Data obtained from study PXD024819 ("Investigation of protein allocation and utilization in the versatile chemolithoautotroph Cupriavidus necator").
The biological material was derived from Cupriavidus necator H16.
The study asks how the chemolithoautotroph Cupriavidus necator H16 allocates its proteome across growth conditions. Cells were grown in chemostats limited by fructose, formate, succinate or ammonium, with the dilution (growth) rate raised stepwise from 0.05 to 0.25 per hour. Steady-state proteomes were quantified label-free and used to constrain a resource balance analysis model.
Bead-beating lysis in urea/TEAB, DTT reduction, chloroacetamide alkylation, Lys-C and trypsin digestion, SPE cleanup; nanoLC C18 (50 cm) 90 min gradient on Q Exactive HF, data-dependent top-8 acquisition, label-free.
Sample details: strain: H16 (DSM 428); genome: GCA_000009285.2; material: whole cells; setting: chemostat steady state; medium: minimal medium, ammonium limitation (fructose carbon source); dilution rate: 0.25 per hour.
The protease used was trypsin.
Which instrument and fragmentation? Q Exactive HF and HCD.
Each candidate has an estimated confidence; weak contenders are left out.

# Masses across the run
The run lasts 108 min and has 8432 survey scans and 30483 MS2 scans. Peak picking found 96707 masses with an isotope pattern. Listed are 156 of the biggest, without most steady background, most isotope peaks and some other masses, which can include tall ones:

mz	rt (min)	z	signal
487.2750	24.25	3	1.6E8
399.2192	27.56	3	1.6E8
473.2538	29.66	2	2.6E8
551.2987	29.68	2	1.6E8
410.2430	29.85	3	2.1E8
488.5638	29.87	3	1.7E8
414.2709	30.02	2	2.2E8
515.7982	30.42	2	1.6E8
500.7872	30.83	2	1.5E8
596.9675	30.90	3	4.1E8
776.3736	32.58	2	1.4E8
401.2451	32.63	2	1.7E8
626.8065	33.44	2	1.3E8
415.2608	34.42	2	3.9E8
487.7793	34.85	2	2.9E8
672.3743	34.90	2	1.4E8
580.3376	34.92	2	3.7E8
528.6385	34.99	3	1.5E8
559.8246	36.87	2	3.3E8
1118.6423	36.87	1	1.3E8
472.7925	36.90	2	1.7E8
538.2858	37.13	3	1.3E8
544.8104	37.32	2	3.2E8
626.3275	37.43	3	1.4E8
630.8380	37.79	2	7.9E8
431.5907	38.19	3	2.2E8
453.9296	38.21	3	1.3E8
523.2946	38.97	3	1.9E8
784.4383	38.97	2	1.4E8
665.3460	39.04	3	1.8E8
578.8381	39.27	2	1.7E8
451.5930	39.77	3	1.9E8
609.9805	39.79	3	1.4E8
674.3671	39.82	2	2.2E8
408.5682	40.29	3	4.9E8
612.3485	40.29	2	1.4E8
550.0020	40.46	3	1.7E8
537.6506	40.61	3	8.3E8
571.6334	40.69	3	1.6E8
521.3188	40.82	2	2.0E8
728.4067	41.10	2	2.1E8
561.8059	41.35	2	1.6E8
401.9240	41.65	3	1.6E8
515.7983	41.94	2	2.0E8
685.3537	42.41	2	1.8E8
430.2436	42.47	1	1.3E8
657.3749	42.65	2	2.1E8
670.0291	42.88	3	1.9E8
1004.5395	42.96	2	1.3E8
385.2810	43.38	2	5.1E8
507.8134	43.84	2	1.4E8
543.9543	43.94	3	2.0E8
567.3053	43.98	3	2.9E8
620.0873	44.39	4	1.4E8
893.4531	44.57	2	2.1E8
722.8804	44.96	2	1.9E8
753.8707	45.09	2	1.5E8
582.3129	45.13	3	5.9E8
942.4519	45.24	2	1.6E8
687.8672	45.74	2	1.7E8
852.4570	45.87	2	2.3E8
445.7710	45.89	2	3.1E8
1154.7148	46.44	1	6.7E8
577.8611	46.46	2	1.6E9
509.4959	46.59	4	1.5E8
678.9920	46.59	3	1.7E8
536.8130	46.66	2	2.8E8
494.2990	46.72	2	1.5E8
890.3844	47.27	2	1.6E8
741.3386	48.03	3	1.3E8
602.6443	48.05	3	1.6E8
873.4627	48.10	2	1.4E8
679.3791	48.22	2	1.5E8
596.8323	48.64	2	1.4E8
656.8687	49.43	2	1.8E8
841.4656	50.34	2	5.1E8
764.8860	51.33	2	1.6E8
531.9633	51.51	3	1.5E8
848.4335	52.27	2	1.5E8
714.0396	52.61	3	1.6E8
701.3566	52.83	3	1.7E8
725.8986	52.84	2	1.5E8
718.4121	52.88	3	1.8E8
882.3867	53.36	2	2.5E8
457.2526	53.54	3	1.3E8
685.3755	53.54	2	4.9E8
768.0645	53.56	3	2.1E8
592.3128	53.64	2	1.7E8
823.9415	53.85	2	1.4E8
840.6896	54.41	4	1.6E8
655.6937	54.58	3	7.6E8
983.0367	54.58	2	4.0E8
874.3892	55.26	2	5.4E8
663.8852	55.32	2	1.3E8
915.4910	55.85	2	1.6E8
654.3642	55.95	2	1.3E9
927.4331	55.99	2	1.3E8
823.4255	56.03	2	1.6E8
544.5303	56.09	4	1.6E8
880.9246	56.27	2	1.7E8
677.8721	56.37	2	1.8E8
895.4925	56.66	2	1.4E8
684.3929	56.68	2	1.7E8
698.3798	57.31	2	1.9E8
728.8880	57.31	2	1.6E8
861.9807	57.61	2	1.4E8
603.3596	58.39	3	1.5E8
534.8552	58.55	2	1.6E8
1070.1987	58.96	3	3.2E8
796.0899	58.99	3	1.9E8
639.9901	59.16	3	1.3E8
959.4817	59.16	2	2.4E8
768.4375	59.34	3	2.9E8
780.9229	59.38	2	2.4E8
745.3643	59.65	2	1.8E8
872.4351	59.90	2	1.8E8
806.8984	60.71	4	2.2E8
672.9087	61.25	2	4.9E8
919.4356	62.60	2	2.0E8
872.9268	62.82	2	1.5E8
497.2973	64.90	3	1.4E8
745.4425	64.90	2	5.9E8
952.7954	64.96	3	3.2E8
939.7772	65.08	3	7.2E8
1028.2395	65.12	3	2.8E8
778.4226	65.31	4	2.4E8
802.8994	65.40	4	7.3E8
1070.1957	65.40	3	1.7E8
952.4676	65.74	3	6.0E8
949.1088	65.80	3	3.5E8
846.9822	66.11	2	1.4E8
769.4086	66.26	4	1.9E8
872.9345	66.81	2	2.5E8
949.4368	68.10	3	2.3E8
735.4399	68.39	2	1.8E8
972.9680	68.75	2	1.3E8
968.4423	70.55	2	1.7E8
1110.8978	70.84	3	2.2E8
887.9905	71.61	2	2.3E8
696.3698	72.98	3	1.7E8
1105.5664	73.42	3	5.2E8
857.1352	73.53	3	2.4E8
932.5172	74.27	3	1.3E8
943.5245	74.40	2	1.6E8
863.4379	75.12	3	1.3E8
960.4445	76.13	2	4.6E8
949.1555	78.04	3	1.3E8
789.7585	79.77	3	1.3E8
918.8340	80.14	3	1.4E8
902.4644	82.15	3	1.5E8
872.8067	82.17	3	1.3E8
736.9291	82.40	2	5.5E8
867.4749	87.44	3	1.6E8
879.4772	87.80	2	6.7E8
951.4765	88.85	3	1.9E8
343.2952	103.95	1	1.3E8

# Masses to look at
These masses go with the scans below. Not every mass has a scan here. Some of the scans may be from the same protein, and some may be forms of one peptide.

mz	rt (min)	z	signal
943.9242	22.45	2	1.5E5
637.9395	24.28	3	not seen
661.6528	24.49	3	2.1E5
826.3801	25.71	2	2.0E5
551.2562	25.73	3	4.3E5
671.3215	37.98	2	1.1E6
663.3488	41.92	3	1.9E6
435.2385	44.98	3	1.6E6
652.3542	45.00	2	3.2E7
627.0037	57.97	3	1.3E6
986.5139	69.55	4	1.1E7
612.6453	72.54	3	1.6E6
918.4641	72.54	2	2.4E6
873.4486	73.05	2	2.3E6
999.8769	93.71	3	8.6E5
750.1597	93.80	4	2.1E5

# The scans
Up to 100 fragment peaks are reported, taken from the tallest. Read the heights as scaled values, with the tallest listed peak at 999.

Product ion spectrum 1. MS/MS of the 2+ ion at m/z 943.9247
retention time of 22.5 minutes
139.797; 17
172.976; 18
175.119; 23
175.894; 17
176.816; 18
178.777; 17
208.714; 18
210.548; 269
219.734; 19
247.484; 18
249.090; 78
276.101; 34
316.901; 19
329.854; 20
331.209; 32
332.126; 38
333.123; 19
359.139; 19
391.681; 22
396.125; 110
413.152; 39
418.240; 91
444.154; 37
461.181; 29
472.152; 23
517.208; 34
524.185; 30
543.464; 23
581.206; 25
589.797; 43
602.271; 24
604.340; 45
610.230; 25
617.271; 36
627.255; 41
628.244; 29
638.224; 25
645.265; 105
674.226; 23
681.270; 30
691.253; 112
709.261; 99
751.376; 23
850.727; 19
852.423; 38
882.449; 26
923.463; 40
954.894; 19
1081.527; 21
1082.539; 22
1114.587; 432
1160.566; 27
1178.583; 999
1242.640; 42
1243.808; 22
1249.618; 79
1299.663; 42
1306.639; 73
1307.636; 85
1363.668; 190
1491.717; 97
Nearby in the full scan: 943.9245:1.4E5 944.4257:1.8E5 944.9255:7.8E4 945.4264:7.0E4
Likeliest peptide: MTM[Dioxidation]QGGAPGTATM[Oxidation]SVSGVR (weak, 50%) or M[Dioxidation]TMQGGAPGTATM[Oxidation]SVSGVR (very weak, 35%)
Source protein: Membrane protein (H16_A0993, Q0KCY5)
Matched peaks, taking the likeliest candidate:
1178.583  y12
1114.587  y12-CH4SO
1363.668  y15
691.253  b7-H2O
396.125  b3
709.261  b7
1491.717  y16
418.240  y4
1307.636  y14 iso1
1249.618  y13
249.090  internal TM[Oxidation]
1306.639  y14
604.340  y6
589.797  y12^2
1299.663  y15-CH4SO
1242.640  y14-CH4SO
923.463  y9
852.423  y8
331.209  y3
524.185  b4
681.270  a7
1160.566  y12-H2O
638.224  b6
610.230  a6
581.206  b5
751.376  y7
175.119  y1
1082.539  y11 iso1
1081.527  y11

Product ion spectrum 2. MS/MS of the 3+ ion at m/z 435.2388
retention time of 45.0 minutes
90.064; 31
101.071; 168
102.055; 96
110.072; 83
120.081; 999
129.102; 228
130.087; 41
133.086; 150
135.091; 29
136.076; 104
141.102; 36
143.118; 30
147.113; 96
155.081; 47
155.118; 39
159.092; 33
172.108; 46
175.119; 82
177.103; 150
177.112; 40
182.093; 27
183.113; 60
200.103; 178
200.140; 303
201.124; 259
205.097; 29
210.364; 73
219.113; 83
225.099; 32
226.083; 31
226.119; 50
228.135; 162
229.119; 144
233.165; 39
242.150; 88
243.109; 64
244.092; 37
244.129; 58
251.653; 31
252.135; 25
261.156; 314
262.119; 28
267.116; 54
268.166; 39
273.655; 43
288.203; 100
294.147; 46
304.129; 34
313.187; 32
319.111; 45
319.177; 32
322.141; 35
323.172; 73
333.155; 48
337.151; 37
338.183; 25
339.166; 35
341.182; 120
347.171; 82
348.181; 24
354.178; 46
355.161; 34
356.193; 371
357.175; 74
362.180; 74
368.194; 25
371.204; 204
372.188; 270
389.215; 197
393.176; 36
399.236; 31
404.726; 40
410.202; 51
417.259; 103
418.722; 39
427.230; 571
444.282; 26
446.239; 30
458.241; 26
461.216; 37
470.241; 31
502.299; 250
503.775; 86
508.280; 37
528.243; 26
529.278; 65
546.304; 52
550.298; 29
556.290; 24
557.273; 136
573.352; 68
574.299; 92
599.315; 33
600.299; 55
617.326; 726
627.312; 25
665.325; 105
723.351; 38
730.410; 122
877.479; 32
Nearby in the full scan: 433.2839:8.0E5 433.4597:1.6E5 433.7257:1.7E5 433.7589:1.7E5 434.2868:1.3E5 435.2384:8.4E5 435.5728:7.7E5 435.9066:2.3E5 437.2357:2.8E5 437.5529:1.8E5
Likeliest peptide: NIQAFIDIQNK (very strong, 99%)
Source protein: Polyhydroxyalkanoate synthesis repressor PhaR (phaR, Q0KBP6)
Matched peaks:
120.081  imm F
617.326  y5
427.230  b4
356.193  b3
261.156  y2
200.140  a2
372.188  y3-NH3
201.124  internal ID-CO
502.299  y4
129.102  y1-H2O
371.204  y3-H2O
389.215  y3
200.103  internal QA
101.071  imm Q
228.135  b2
229.119  internal ID
557.273  b5-NH3
730.410  y6
147.113  y1
574.299  b5
242.150  internal IQ
219.113  internal AF
347.171  internal QAF
357.175  internal DIQ
243.109  internal QN
244.129  y2-NH3
600.299  y5-NH3
546.304  a5
410.202  b4-NH3
172.108  internal QA-CO
130.087  y1-NH3
339.166  b3-NH3
599.315  y5-H2O
877.479  y7
313.187  internal IQA
399.236  a4
251.653  y4^2
338.183  b3-H2O
556.290  b5-H2O

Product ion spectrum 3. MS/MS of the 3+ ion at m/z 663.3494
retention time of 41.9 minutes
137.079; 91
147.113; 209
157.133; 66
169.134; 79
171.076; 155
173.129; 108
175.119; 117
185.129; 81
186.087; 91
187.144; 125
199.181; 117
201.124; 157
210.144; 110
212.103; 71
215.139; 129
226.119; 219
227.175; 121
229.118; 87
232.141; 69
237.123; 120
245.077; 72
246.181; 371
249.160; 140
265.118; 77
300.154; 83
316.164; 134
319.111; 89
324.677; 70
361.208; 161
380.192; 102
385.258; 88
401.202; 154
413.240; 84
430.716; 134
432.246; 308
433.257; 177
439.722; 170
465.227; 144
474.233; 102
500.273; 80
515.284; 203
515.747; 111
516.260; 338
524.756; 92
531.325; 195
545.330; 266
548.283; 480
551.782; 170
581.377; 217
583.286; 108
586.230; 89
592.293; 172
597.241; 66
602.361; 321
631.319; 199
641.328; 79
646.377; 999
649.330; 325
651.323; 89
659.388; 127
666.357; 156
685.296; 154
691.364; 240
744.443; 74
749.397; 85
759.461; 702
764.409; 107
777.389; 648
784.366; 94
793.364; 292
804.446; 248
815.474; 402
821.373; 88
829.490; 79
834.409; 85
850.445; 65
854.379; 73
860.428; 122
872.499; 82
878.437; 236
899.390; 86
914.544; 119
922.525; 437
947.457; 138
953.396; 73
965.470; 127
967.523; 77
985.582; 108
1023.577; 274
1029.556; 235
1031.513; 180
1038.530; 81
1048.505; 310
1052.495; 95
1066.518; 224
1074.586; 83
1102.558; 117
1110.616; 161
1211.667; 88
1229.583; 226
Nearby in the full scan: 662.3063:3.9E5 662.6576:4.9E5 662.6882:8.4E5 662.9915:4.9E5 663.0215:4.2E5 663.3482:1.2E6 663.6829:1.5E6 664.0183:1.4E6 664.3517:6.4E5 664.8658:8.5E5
Likeliest peptide: RLYDTQTSTYITLADVK (very strong, 99%)
Source protein: Polyhydroxyalkanoate synthesis repressor PhaR (phaR, Q0KBP6)
Matched peaks:
646.377  y6
759.461  y7
777.389  b6
548.283  b4
922.525  y8
246.181  y2
649.330  b5
1048.505  b9-H2O
432.246  y4
1023.577  y9
545.330  y5
878.437  b7
1229.583  b10
1066.518  b9
147.113  y1
631.319  b5-H2O
433.257  b3
439.722  b7^2
361.208  y3
401.202  internal TLAD
947.457  b8-H2O
430.716  b7-H2O^2
316.164  b5-H2O^2
215.139  internal IT
965.470  b8
187.144  internal IT-CO
860.428  b7-H2O
237.123  internal TY-CO
380.192  b6-H2O^2
474.233  b8-H2O^2
524.756  b9-H2O^2
749.397  a6
300.154  internal LAD
185.129  internal LA
265.118  internal TY
157.133  internal LA-CO
850.445  a7
Probably mixed in: HSM[Oxidation]DVVVDEENLAVSIGR (3+, m/z 662.66): y1 175.119, y2 232.141, y5 531.325, b5 586.230, y6 602.361, b6 685.296, b7 784.366, y8 829.490, b8 899.390

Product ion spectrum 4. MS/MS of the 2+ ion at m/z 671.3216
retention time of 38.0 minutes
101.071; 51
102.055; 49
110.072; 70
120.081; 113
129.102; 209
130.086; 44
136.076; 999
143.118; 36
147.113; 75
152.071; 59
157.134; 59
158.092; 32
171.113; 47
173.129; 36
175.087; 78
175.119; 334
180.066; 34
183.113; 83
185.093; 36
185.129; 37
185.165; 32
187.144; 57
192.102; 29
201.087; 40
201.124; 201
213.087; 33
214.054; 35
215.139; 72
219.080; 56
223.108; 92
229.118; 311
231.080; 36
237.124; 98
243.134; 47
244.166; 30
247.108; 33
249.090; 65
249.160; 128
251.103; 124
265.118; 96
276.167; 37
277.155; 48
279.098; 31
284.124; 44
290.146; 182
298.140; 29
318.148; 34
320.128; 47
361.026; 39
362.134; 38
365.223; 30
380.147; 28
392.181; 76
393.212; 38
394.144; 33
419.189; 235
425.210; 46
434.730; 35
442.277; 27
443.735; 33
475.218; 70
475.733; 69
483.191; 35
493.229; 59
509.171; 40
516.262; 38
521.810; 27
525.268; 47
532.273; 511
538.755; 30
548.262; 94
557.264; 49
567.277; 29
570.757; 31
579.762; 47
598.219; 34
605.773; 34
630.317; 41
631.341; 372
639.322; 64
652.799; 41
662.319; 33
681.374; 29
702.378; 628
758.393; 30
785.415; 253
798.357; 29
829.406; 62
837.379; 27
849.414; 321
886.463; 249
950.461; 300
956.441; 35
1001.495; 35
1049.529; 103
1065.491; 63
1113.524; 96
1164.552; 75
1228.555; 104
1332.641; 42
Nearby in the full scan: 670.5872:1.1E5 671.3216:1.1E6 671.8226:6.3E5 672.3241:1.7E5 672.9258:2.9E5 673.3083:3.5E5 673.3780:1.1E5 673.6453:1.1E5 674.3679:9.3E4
Likeliest peptide: LDYTM[Oxidation]AVIEDR (very strong, 99%)
Source protein: Membrane protein (H16_A0993, Q0KCY5)
Matched peaks:
136.076  imm Y
702.378  y6
532.273  y4
631.341  y5
175.119  y1
849.414  y7
229.118  b2
950.461  y8
785.415  y7-CH4SO
886.463  y8-CH4SO
419.189  y3
201.124  a2
290.146  y2
251.103  internal DY-CO
1228.555  y10
1049.529  y9-CH4SO
237.124  internal YT-CO
265.118  internal YT
1113.524  y9
548.262  y9-H2O^2
392.181  b3
1164.552  y10-CH4SO
215.139  internal IE-CO
475.218  b4-H2O
475.733  y8^2
249.090  internal TM[Oxidation]
639.322  precursor-CH4SO^2
493.229  b4
219.080  internal M[Oxidation]A
557.264  y9^2
102.055  imm E
243.134  internal IE
525.268  y9-CH4SO^2
171.113  internal AV
320.128  internal TM[Oxidation]A
425.210  y7^2
362.134  internal DYT-H2O
393.212  y7-CH4SO^2
231.080  internal TM[Oxidation]-H2O
143.118  internal AV-CO
483.191  internal YTM[Oxidation]A
318.148  internal M[Oxidation]AV
605.773  y10-H2O^2
247.108  internal YT-H2O
443.735  y8-CH4SO^2
662.319  precursor-H2O^2
158.092  y1-NH3
279.098  internal DY
380.147  internal DYT

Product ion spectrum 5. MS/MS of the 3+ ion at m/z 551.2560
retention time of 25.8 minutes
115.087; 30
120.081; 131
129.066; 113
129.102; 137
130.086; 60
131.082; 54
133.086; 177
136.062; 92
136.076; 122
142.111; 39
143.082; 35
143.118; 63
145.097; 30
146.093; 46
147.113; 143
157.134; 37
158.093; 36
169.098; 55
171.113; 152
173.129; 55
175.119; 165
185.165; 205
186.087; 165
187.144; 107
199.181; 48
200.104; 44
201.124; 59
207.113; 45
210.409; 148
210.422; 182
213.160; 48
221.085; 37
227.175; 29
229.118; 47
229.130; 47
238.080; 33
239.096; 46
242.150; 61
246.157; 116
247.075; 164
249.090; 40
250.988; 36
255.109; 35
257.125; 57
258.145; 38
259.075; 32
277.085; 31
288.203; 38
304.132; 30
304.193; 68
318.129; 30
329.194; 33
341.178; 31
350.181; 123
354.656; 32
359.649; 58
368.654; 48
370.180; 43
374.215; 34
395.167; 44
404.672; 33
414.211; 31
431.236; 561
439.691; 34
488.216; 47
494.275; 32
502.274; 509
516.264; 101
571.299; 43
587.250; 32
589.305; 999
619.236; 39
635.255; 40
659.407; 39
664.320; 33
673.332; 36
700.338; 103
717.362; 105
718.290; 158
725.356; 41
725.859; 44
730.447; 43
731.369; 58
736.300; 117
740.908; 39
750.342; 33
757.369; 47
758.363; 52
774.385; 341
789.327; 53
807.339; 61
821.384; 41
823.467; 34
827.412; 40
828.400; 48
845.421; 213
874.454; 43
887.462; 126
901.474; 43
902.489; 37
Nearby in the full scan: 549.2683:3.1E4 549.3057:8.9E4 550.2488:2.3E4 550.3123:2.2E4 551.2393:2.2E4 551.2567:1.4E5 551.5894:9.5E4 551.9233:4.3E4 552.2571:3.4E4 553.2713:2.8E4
Likeliest peptide: MDLQM[Oxidation]TAAGQSAGQAR (very strong, 99%)
Source protein: Membrane protein (H16_A0993, Q0KCY5)
Matched peaks:
589.305  y6
431.236  y4
502.274  y5
774.385  y8
845.421  y9
175.119  y1
186.087  internal GQ
247.075  b2
718.290  b6-H2O
350.181  y7-H2O^2
736.300  b6
246.157  y2
129.066  internal AG
717.362  y7
700.338  y7-NH3
807.339  b7
242.150  internal LQ
201.124  internal DL-CO
257.125  internal AGQ
789.327  b7-H2O
828.400  y9-NH3
229.118  internal DL
229.130  y2-NH3
488.216  b4
200.104  internal QA
571.299  y6-H2O
249.090  internal M[Oxidation]T
635.255  b5
827.412  y9-H2O
158.093  y1-NH3
143.082  internal AA
374.215  y3
414.211  y4-NH3
115.087  internal AA-CO

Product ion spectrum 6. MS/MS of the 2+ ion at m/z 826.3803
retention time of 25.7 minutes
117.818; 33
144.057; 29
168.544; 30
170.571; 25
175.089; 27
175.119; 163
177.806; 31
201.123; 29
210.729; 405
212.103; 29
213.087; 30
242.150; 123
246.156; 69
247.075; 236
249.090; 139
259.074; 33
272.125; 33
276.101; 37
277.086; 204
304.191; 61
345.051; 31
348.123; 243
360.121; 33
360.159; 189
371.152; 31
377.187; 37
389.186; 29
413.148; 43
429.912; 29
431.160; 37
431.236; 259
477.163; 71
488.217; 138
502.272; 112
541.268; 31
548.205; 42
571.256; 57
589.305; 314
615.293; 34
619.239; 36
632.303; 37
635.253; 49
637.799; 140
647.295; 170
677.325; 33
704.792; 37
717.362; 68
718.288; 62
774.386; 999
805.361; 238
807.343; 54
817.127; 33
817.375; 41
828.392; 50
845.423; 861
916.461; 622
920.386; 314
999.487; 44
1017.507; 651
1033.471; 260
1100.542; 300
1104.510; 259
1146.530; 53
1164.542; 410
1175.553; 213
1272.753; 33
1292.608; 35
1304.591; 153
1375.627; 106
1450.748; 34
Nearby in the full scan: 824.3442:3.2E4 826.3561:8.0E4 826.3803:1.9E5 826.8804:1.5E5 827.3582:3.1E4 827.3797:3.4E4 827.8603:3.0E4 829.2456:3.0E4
Same neutral mass as scan 5, in a different charge state and at about the same time. Recurring here: that scan's y1, y2, y4, y5, y6, y7, y8 and y9.
Likeliest peptide: MDLQM[Oxidation]TAAGQSAGQAR (very strong, 99%)
Source protein: Membrane protein (H16_A0993, Q0KCY5)
Matched peaks:
774.386  y8
845.423  y9
1017.507  y11
916.461  y10
1164.542  y12
589.305  y6
1100.542  y12-CH4SO
431.236  y4
247.075  b2
360.159  b3
175.119  y1
637.799  y13-H2O^2
249.090  internal M[Oxidation]T
488.217  b4
242.150  internal LQ
502.272  y5
246.156  y2
717.362  y7
718.288  b6-H2O
571.256  b5-CH4SO
807.343  b7
1146.530  y12-H2O
828.392  y9-NH3
635.253  b5
817.375  precursor-H2O^2
276.101  internal QM[Oxidation]
1292.608  y13
389.186  internal LQM[Oxidation]

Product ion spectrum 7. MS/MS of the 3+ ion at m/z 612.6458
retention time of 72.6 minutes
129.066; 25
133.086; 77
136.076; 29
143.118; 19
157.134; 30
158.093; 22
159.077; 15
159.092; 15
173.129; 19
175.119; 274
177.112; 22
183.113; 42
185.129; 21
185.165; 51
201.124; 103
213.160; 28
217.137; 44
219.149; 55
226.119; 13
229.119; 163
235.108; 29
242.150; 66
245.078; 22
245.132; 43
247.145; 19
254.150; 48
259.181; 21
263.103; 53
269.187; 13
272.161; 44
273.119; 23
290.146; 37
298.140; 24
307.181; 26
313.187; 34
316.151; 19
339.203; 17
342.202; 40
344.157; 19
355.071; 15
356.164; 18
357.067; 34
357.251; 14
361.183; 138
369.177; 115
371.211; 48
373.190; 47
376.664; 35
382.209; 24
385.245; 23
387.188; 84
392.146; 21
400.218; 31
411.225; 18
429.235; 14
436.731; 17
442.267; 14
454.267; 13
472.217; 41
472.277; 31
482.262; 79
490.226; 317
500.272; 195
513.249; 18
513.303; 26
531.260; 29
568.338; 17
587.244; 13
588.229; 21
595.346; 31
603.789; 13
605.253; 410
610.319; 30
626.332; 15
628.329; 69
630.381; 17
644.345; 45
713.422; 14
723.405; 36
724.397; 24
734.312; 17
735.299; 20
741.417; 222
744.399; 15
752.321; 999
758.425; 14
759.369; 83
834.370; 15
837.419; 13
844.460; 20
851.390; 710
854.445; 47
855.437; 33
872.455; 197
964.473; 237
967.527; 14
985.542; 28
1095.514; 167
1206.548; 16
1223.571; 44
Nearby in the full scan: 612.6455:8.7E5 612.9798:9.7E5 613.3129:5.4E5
Likeliest peptide: IDLSALQMLVFDEADR (very strong, 99%)
Source protein: ATP-dependent RNA helicase (rhlE3, Q0K893)
Matched peaks:
752.321  y6
851.390  y7
605.253  y5
490.226  y4
175.119  y1
964.473  y8
741.417  b7
872.455  b8
500.272  b5
1095.514  y9
229.119  b2
361.183  y3
201.124  a2
387.188  internal DLSA
482.262  b5-H2O
242.150  internal LQ
219.149  internal VF-CO
263.103  internal FD
185.165  internal LV-CO
254.150  internal LSA-H2O
373.190  internal LQM
854.445  b8-H2O
272.161  internal LSA
1223.571  y10
217.137  internal ML-CO
245.132  internal ML
472.217  y4-H2O
342.202  b3
290.146  y2
723.405  b7-H2O
376.664  y6^2
313.187  internal ALQ
855.437  b8-NH3
595.346  b6-H2O
400.218  internal SALQ
472.277  a5
157.134  internal AL-CO
235.108  internal FD-CO
985.542  b9
213.160  internal LV
298.140  internal DLS-H2O
385.245  internal LSAL
273.119  y2-NH3
158.093  y1-NH3
245.078  internal DE
392.146  internal FDE
185.129  internal AL
588.229  y5-NH3
735.299  y6-NH3
844.460  a8
344.157  y3-NH3
247.145  internal VF
316.151  internal DLS
411.225  b4-H2O
734.312  y6-H2O
1206.548  y10-NH3
159.077  internal SA
834.370  y7-NH3
429.235  b4
967.527  b9-H2O
713.422  a7
587.244  y5-H2O

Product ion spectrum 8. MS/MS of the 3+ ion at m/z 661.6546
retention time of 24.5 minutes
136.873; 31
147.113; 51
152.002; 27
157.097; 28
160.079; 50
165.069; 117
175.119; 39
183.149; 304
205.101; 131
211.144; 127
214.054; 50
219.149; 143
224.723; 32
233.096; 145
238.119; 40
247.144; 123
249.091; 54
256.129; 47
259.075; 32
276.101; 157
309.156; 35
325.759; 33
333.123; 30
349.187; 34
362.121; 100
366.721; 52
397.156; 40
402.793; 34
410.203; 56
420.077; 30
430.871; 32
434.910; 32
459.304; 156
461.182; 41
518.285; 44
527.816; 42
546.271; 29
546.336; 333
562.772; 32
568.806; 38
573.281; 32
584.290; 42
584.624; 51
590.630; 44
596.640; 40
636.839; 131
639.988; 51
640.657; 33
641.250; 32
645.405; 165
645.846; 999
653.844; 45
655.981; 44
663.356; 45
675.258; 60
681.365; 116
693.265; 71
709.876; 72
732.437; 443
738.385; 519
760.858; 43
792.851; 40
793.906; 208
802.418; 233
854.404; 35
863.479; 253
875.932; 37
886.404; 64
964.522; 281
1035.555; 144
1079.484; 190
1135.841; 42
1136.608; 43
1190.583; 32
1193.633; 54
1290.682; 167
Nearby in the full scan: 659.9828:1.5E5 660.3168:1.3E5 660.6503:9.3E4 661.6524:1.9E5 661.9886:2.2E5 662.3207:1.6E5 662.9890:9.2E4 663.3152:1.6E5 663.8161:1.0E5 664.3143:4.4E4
Likeliest peptide: MTM[Oxidation]QGGAPGTATMSVSGVRK (strong, 90%) or M[Oxidation]TMQGGAPGTATMSVSGVRK (very weak, 10%)
Source protein: Membrane protein (H16_A0993, Q0KCY5)
Matched peaks, taking the likeliest candidate:
645.846  y13^2
738.385  y16^2
732.437  y7
546.336  y5
964.522  y9
863.479  y8
802.418  y17^2
793.906  y17-NH3^2
1290.682  y13
645.405  y6
276.101  internal M[Oxidation]Q
459.304  y4
233.096  b2
1035.555  y10
205.101  a2
636.839  y13-H2O^2
681.365  y14^2
362.121  b3-H2O
709.876  y15^2
693.265  b7
675.258  b7-H2O
1193.633  y12
249.091  internal TM[Oxidation]
366.721  y7^2
584.624  y18^3 iso1
147.113  y1
256.129  internal PGT
655.981  precursor-NH3^3
518.285  y10^2
1136.608  y11
584.290  y18^3
238.119  internal PGT-H2O
568.806  y11^2
875.932  y18^2
333.123  internal M[Oxidation]QG
157.097  internal GV

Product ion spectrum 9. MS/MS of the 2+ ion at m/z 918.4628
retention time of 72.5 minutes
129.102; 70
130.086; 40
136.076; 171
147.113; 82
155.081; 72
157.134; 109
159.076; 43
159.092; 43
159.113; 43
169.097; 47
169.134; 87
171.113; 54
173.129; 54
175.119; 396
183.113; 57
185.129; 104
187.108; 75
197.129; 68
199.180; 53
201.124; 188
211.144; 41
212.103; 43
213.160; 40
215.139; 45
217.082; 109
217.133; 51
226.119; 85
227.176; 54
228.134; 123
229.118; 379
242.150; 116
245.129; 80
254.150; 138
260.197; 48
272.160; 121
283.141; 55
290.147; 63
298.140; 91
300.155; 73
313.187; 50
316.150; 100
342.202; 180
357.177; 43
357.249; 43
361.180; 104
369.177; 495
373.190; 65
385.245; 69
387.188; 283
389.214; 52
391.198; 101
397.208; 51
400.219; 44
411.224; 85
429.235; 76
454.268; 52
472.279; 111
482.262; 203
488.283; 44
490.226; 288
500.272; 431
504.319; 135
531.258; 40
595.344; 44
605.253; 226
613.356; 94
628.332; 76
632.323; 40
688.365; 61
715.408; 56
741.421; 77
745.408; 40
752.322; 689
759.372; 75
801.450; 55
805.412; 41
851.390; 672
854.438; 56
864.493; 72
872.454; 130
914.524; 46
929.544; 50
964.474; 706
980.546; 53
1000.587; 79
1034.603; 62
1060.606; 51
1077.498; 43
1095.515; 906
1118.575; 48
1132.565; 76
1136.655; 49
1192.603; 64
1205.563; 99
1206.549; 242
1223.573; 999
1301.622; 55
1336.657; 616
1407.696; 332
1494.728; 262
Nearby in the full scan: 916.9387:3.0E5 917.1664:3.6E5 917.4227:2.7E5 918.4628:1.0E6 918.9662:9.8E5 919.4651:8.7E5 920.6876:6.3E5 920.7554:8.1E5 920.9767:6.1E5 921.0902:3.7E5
The same neutral mass as scan 7, at another charge and at about the same time. The peaks in common include scan 7's y3, y4, y5, y6, y7, y8, y9 and y10.
Likeliest peptide: IDLSALQMLVFDEADR (very strong, 99%)
Source protein: ATP-dependent RNA helicase (rhlE3, Q0K893)
Matched peaks:
1223.573  y10
1095.515  y9
964.474  y8
752.322  y6
851.390  y7
1336.657  y11
500.272  b5
175.119  y1
229.118  b2
1407.696  y12
490.226  y4
387.188  internal DLSA
1494.728  y13
1206.549  y10-NH3
605.253  y5
482.262  b5-H2O
201.124  a2
342.202  b3
254.150  internal LSA-H2O
872.454  b8
272.160  internal LSA
242.150  internal LQ
472.279  a5
157.134  internal AL-CO
185.129  internal AL
361.180  y3
316.150  internal DLS
1205.563  y10-H2O
613.356  b6
298.140  internal DLS-H2O
411.224  b4-H2O
741.421  b7
429.235  b4
385.245  internal LSAL
373.190  internal LQM
290.147  y2
854.438  b8-H2O
313.187  internal ALQ
400.219  internal SALQ
595.344  b6-H2O
1077.498  y9-H2O
159.076  internal SA
213.160  internal LV

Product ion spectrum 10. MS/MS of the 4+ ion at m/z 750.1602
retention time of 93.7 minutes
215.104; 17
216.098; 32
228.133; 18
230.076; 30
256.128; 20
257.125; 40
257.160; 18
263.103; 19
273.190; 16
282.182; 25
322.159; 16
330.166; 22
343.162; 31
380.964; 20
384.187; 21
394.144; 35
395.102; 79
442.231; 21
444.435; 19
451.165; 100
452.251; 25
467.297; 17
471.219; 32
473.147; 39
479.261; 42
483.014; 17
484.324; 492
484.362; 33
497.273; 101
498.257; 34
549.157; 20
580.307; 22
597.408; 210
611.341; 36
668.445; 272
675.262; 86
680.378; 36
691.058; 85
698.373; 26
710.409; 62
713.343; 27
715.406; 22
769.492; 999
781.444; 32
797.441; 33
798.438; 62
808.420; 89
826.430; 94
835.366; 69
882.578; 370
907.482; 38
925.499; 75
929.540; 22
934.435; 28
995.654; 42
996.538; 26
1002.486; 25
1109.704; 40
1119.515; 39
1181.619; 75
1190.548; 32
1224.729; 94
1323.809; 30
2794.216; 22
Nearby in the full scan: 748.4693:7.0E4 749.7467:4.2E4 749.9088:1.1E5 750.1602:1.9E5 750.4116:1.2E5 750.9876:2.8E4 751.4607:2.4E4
Likeliest peptide: GASPALTDLVAGQVDFMVDNLITALPLVR with an M+1 precursor (very strong, 99%)
Source protein: Probable extra-cytoplasmic solute receptor (H16_A2153, Q0K9S1)
Matched peaks:
769.492  y7
484.324  y4
882.578  y8
668.445  y6
597.408  y5
497.273  b6
826.430  b9
1224.729  y11
808.420  b9-H2O
925.499  b10
1181.619  b13
798.438  a9
479.261  b6-H2O
995.654  y9
1109.704  y10
257.125  internal AGQ
907.482  b10-H2O
611.341  internal PALTDL
394.144  internal DFM
498.257  internal PALTD
216.098  b3
343.162  internal QVD
230.076  internal DN
1323.809  y12
713.343  b8
996.538  b11
282.182  internal PAL
580.307  b7-H2O
330.166  internal LTD
442.231  internal VDNL
384.187  b5
256.128  internal ASP
263.103  internal DF
228.133  internal QV
257.160  y2-NH3
215.104  internal VD
467.297  y4-NH3

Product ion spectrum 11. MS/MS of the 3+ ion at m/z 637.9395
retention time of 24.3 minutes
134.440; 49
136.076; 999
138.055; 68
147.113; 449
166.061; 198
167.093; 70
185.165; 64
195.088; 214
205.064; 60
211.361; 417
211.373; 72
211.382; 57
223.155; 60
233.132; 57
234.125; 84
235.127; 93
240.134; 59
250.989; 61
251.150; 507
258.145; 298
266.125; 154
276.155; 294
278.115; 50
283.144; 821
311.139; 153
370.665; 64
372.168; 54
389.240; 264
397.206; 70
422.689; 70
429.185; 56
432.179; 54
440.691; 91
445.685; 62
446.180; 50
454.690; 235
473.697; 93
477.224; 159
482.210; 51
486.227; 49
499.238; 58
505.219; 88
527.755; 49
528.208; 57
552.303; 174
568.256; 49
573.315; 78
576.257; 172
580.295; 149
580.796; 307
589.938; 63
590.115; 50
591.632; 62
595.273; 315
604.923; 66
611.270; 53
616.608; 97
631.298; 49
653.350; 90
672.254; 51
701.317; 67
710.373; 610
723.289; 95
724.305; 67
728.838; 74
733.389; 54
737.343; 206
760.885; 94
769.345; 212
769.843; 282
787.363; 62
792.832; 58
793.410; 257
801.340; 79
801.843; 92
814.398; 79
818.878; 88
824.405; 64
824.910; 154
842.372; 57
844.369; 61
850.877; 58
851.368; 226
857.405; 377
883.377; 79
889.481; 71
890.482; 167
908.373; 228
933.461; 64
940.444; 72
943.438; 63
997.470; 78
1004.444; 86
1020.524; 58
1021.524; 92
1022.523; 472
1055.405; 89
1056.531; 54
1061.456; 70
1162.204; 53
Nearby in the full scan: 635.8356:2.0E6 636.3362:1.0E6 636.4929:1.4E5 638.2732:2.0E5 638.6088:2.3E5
Likeliest peptide: FYGHAM[Oxidation]QGMM[Dioxidation]GTYLEK (weak, 45%) or FYGHAM[Oxidation]QGM[Dioxidation]MGTYLEK (weak, 45%)
Source protein: Polyhydroxyalkanoate synthesis repressor PhaR (phaR, Q0KBP6)
Matched peaks, taking the likeliest candidate:
136.076  imm Y
283.144  a2
710.373  y6
147.113  y1
258.145  y2-H2O
276.155  y2
769.843  y14-CH4SO^2 iso1
389.240  y3
454.690  b8^2
908.373  b8
195.088  internal GH
769.345  y14-CH4SO^2
552.303  y4
576.257  b5
477.224  a4
266.125  internal GHA
311.139  b2
616.608  precursor-CH4SO^3
723.289  b6
801.843  y14^2 iso1
653.350  y5
505.219  b4
1004.444  y8
801.340  y14^2
1061.456  y9
167.093  internal GH-CO
445.685  b8-H2O^2
844.369  b8-CH4SO
792.832  y14-NH3^2
429.185  internal YGHA
446.180  b8-NH3^2

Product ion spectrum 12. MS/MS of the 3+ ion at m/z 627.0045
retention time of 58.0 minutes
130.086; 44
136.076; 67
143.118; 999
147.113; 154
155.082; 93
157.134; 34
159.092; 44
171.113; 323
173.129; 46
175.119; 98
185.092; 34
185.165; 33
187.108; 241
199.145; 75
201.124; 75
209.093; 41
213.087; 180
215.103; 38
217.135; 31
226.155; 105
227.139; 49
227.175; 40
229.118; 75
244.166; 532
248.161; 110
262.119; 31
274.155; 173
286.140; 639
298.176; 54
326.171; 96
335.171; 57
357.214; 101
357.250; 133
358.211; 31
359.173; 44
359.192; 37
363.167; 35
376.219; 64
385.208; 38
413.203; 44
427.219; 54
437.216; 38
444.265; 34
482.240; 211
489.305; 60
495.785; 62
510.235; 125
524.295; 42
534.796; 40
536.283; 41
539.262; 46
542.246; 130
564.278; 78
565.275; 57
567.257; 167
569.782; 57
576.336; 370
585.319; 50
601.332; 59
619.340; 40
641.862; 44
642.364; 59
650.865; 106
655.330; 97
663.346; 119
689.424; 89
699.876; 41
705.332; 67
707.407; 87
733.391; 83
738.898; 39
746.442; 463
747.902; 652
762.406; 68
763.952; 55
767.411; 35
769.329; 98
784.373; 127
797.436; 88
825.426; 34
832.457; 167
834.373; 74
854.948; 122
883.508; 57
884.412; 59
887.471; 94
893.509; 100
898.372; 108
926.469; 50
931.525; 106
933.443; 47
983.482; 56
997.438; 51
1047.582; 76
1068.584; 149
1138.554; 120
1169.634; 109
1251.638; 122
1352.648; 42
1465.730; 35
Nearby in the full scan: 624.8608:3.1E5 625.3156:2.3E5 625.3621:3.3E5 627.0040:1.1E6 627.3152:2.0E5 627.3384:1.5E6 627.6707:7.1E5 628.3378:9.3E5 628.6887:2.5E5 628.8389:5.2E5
Likeliest peptide: GIDVPDITHVVNFDLPK (very strong, 99%)
Source protein: ATP-dependent RNA helicase (rhlE3, Q0K893)
Matched peaks:
143.118  a2
747.902  y13^2
286.140  b3
244.166  y2
171.113  b2
187.108  internal DV-CO
213.087  internal PD
832.457  y7
147.113  y1
1068.584  y9
357.250  y3
854.948  y15^2
663.346  internal PDITHV
1169.634  y10
931.525  y8
226.155  y2-H2O
357.214  a4
326.171  internal PDI
797.436  y14^2
733.391  y6
564.278  internal PDITH
201.124  internal ID-CO
199.145  internal VV
229.118  internal ID
601.332  y5-H2O
642.364  y11^2 iso1
427.219  internal PDIT
585.319  y10^2
227.139  y2-NH3
641.862  y11^2
130.086  y1-NH3
534.796  y9^2
619.340  y5
738.898  y13-H2O^2
215.103  internal DV
385.208  b4
185.092  internal PD-CO
262.119  internal NF

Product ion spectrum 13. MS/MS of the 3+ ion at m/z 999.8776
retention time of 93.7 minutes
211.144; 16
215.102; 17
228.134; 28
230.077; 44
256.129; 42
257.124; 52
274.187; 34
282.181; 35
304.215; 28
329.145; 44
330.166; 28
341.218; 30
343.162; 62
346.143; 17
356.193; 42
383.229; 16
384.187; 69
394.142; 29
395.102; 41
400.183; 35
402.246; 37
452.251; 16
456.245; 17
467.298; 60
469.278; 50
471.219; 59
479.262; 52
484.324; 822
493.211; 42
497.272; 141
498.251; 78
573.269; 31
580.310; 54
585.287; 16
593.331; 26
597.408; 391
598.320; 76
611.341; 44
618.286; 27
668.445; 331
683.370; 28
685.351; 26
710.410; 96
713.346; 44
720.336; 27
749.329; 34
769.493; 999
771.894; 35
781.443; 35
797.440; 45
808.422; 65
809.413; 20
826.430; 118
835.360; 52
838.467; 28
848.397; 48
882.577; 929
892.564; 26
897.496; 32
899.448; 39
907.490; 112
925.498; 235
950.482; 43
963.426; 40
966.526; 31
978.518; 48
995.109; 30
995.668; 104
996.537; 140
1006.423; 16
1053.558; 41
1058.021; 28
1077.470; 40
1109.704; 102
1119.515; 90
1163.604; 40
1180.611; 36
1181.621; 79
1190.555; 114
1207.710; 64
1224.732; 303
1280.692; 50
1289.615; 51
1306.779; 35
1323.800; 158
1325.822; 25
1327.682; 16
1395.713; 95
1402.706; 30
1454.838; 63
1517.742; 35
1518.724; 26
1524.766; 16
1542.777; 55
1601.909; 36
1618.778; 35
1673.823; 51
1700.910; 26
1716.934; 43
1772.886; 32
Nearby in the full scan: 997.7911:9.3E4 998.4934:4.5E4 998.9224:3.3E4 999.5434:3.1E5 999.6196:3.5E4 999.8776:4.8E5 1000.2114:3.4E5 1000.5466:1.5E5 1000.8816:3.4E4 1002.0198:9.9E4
Likeliest peptide: GASPALTDLVAGQVDFMVDNLITALPLVR with an M+1 precursor (very strong, 99%)
Source protein: Probable extra-cytoplasmic solute receptor (H16_A2153, Q0K9S1)
Matched peaks:
769.493  y7
882.577  y8
484.324  y4
597.408  y5
668.445  y6
1224.732  y11
925.498  b10
1323.800  y12
497.272  b6
996.537  b11
826.430  b9
907.490  b10-H2O
995.668  y9
1109.704  y10
1395.713  b15
1181.621  b13
598.320  b7
384.187  b5
808.422  b9-H2O
1207.710  y11-NH3
1454.838  y13
343.162  internal QVD
467.298  y4-NH3
1542.777  b16
580.310  b7-H2O
257.124  internal AGQ
479.262  b6-H2O
1673.823  b17
469.278  a6
1280.692  b14
978.518  b11-H2O
611.341  internal PALTDL
329.145  internal VDN
230.077  internal DN
713.346  b8
1716.934  y15
493.211  internal VDFM
356.193  a5
256.129  internal ASP
1053.558  b12
1163.604  b13-H2O
1601.909  y14
282.181  internal PAL
400.183  internal GQVD
1306.779  y12-NH3
274.187  y2
1772.886  b18
341.218  internal NLI
394.142  internal DFM
228.134  internal QV
330.166  internal LTD
685.351  a8
215.102  internal VD
456.245  internal DNLI
346.143  internal MVD
211.144  internal LP
1524.766  b16-H2O
383.229  internal PALT

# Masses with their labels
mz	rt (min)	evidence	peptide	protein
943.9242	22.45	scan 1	MTM[Dioxidation]QGGAPGTATM[Oxidation]SVSGVR (site uncertain)	Membrane protein (Q0KCY5)
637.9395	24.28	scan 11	FYGHAM[Oxidation]QGMM[Dioxidation]GTYLEK (site uncertain)	phaR
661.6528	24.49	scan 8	MTM[Oxidation]QGGAPGTATMSVSGVRK (site uncertain)	Membrane protein (Q0KCY5)
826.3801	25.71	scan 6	MDLQM[Oxidation]TAAGQSAGQAR	Membrane protein (Q0KCY5)
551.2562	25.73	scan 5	MDLQM[Oxidation]TAAGQSAGQAR	Membrane protein (Q0KCY5)
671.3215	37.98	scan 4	LDYTM[Oxidation]AVIEDR	Membrane protein (Q0KCY5)
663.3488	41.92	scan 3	RLYDTQTSTYITLADVK	phaR
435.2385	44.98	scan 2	NIQAFIDIQNK	phaR
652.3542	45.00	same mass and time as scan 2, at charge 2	NIQAFIDIQNK	phaR
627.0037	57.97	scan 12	GIDVPDITHVVNFDLPK	rhlE3
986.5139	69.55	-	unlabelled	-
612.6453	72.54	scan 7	IDLSALQMLVFDEADR	rhlE3
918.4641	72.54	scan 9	IDLSALQMLVFDEADR	rhlE3
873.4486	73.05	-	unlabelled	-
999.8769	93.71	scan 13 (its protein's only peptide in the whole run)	GASPALTDLVAGQVDFMVDNLITALPLVR with an M+1 precursor	Probable extra-cytoplasmic solute receptor (Q0K9S1) (rests on one peptide)
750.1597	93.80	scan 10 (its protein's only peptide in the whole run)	GASPALTDLVAGQVDFMVDNLITALPLVR with an M+1 precursor	Probable extra-cytoplasmic solute receptor (Q0K9S1) (rests on one peptide)

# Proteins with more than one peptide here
- Scans 1, 4, 5, 6 and 8: 4 peptides of Membrane protein (H16_A0993, Q0KCY5). These scans cover residues 53-72, 99-109 and 164-179 of its 268 residues.
- Scans 2, 3 and 11: 3 peptides of Polyhydroxyalkanoate synthesis repressor PhaR (phaR, Q0KBP6). These scans cover residues 19-35 and 86-112 of its 183 residues.
- Scans 7, 9 and 12: 2 peptides of ATP-dependent RNA helicase (rhlE3, Q0K893). These scans cover residues 218-233 and 382-398 of its 646 residues.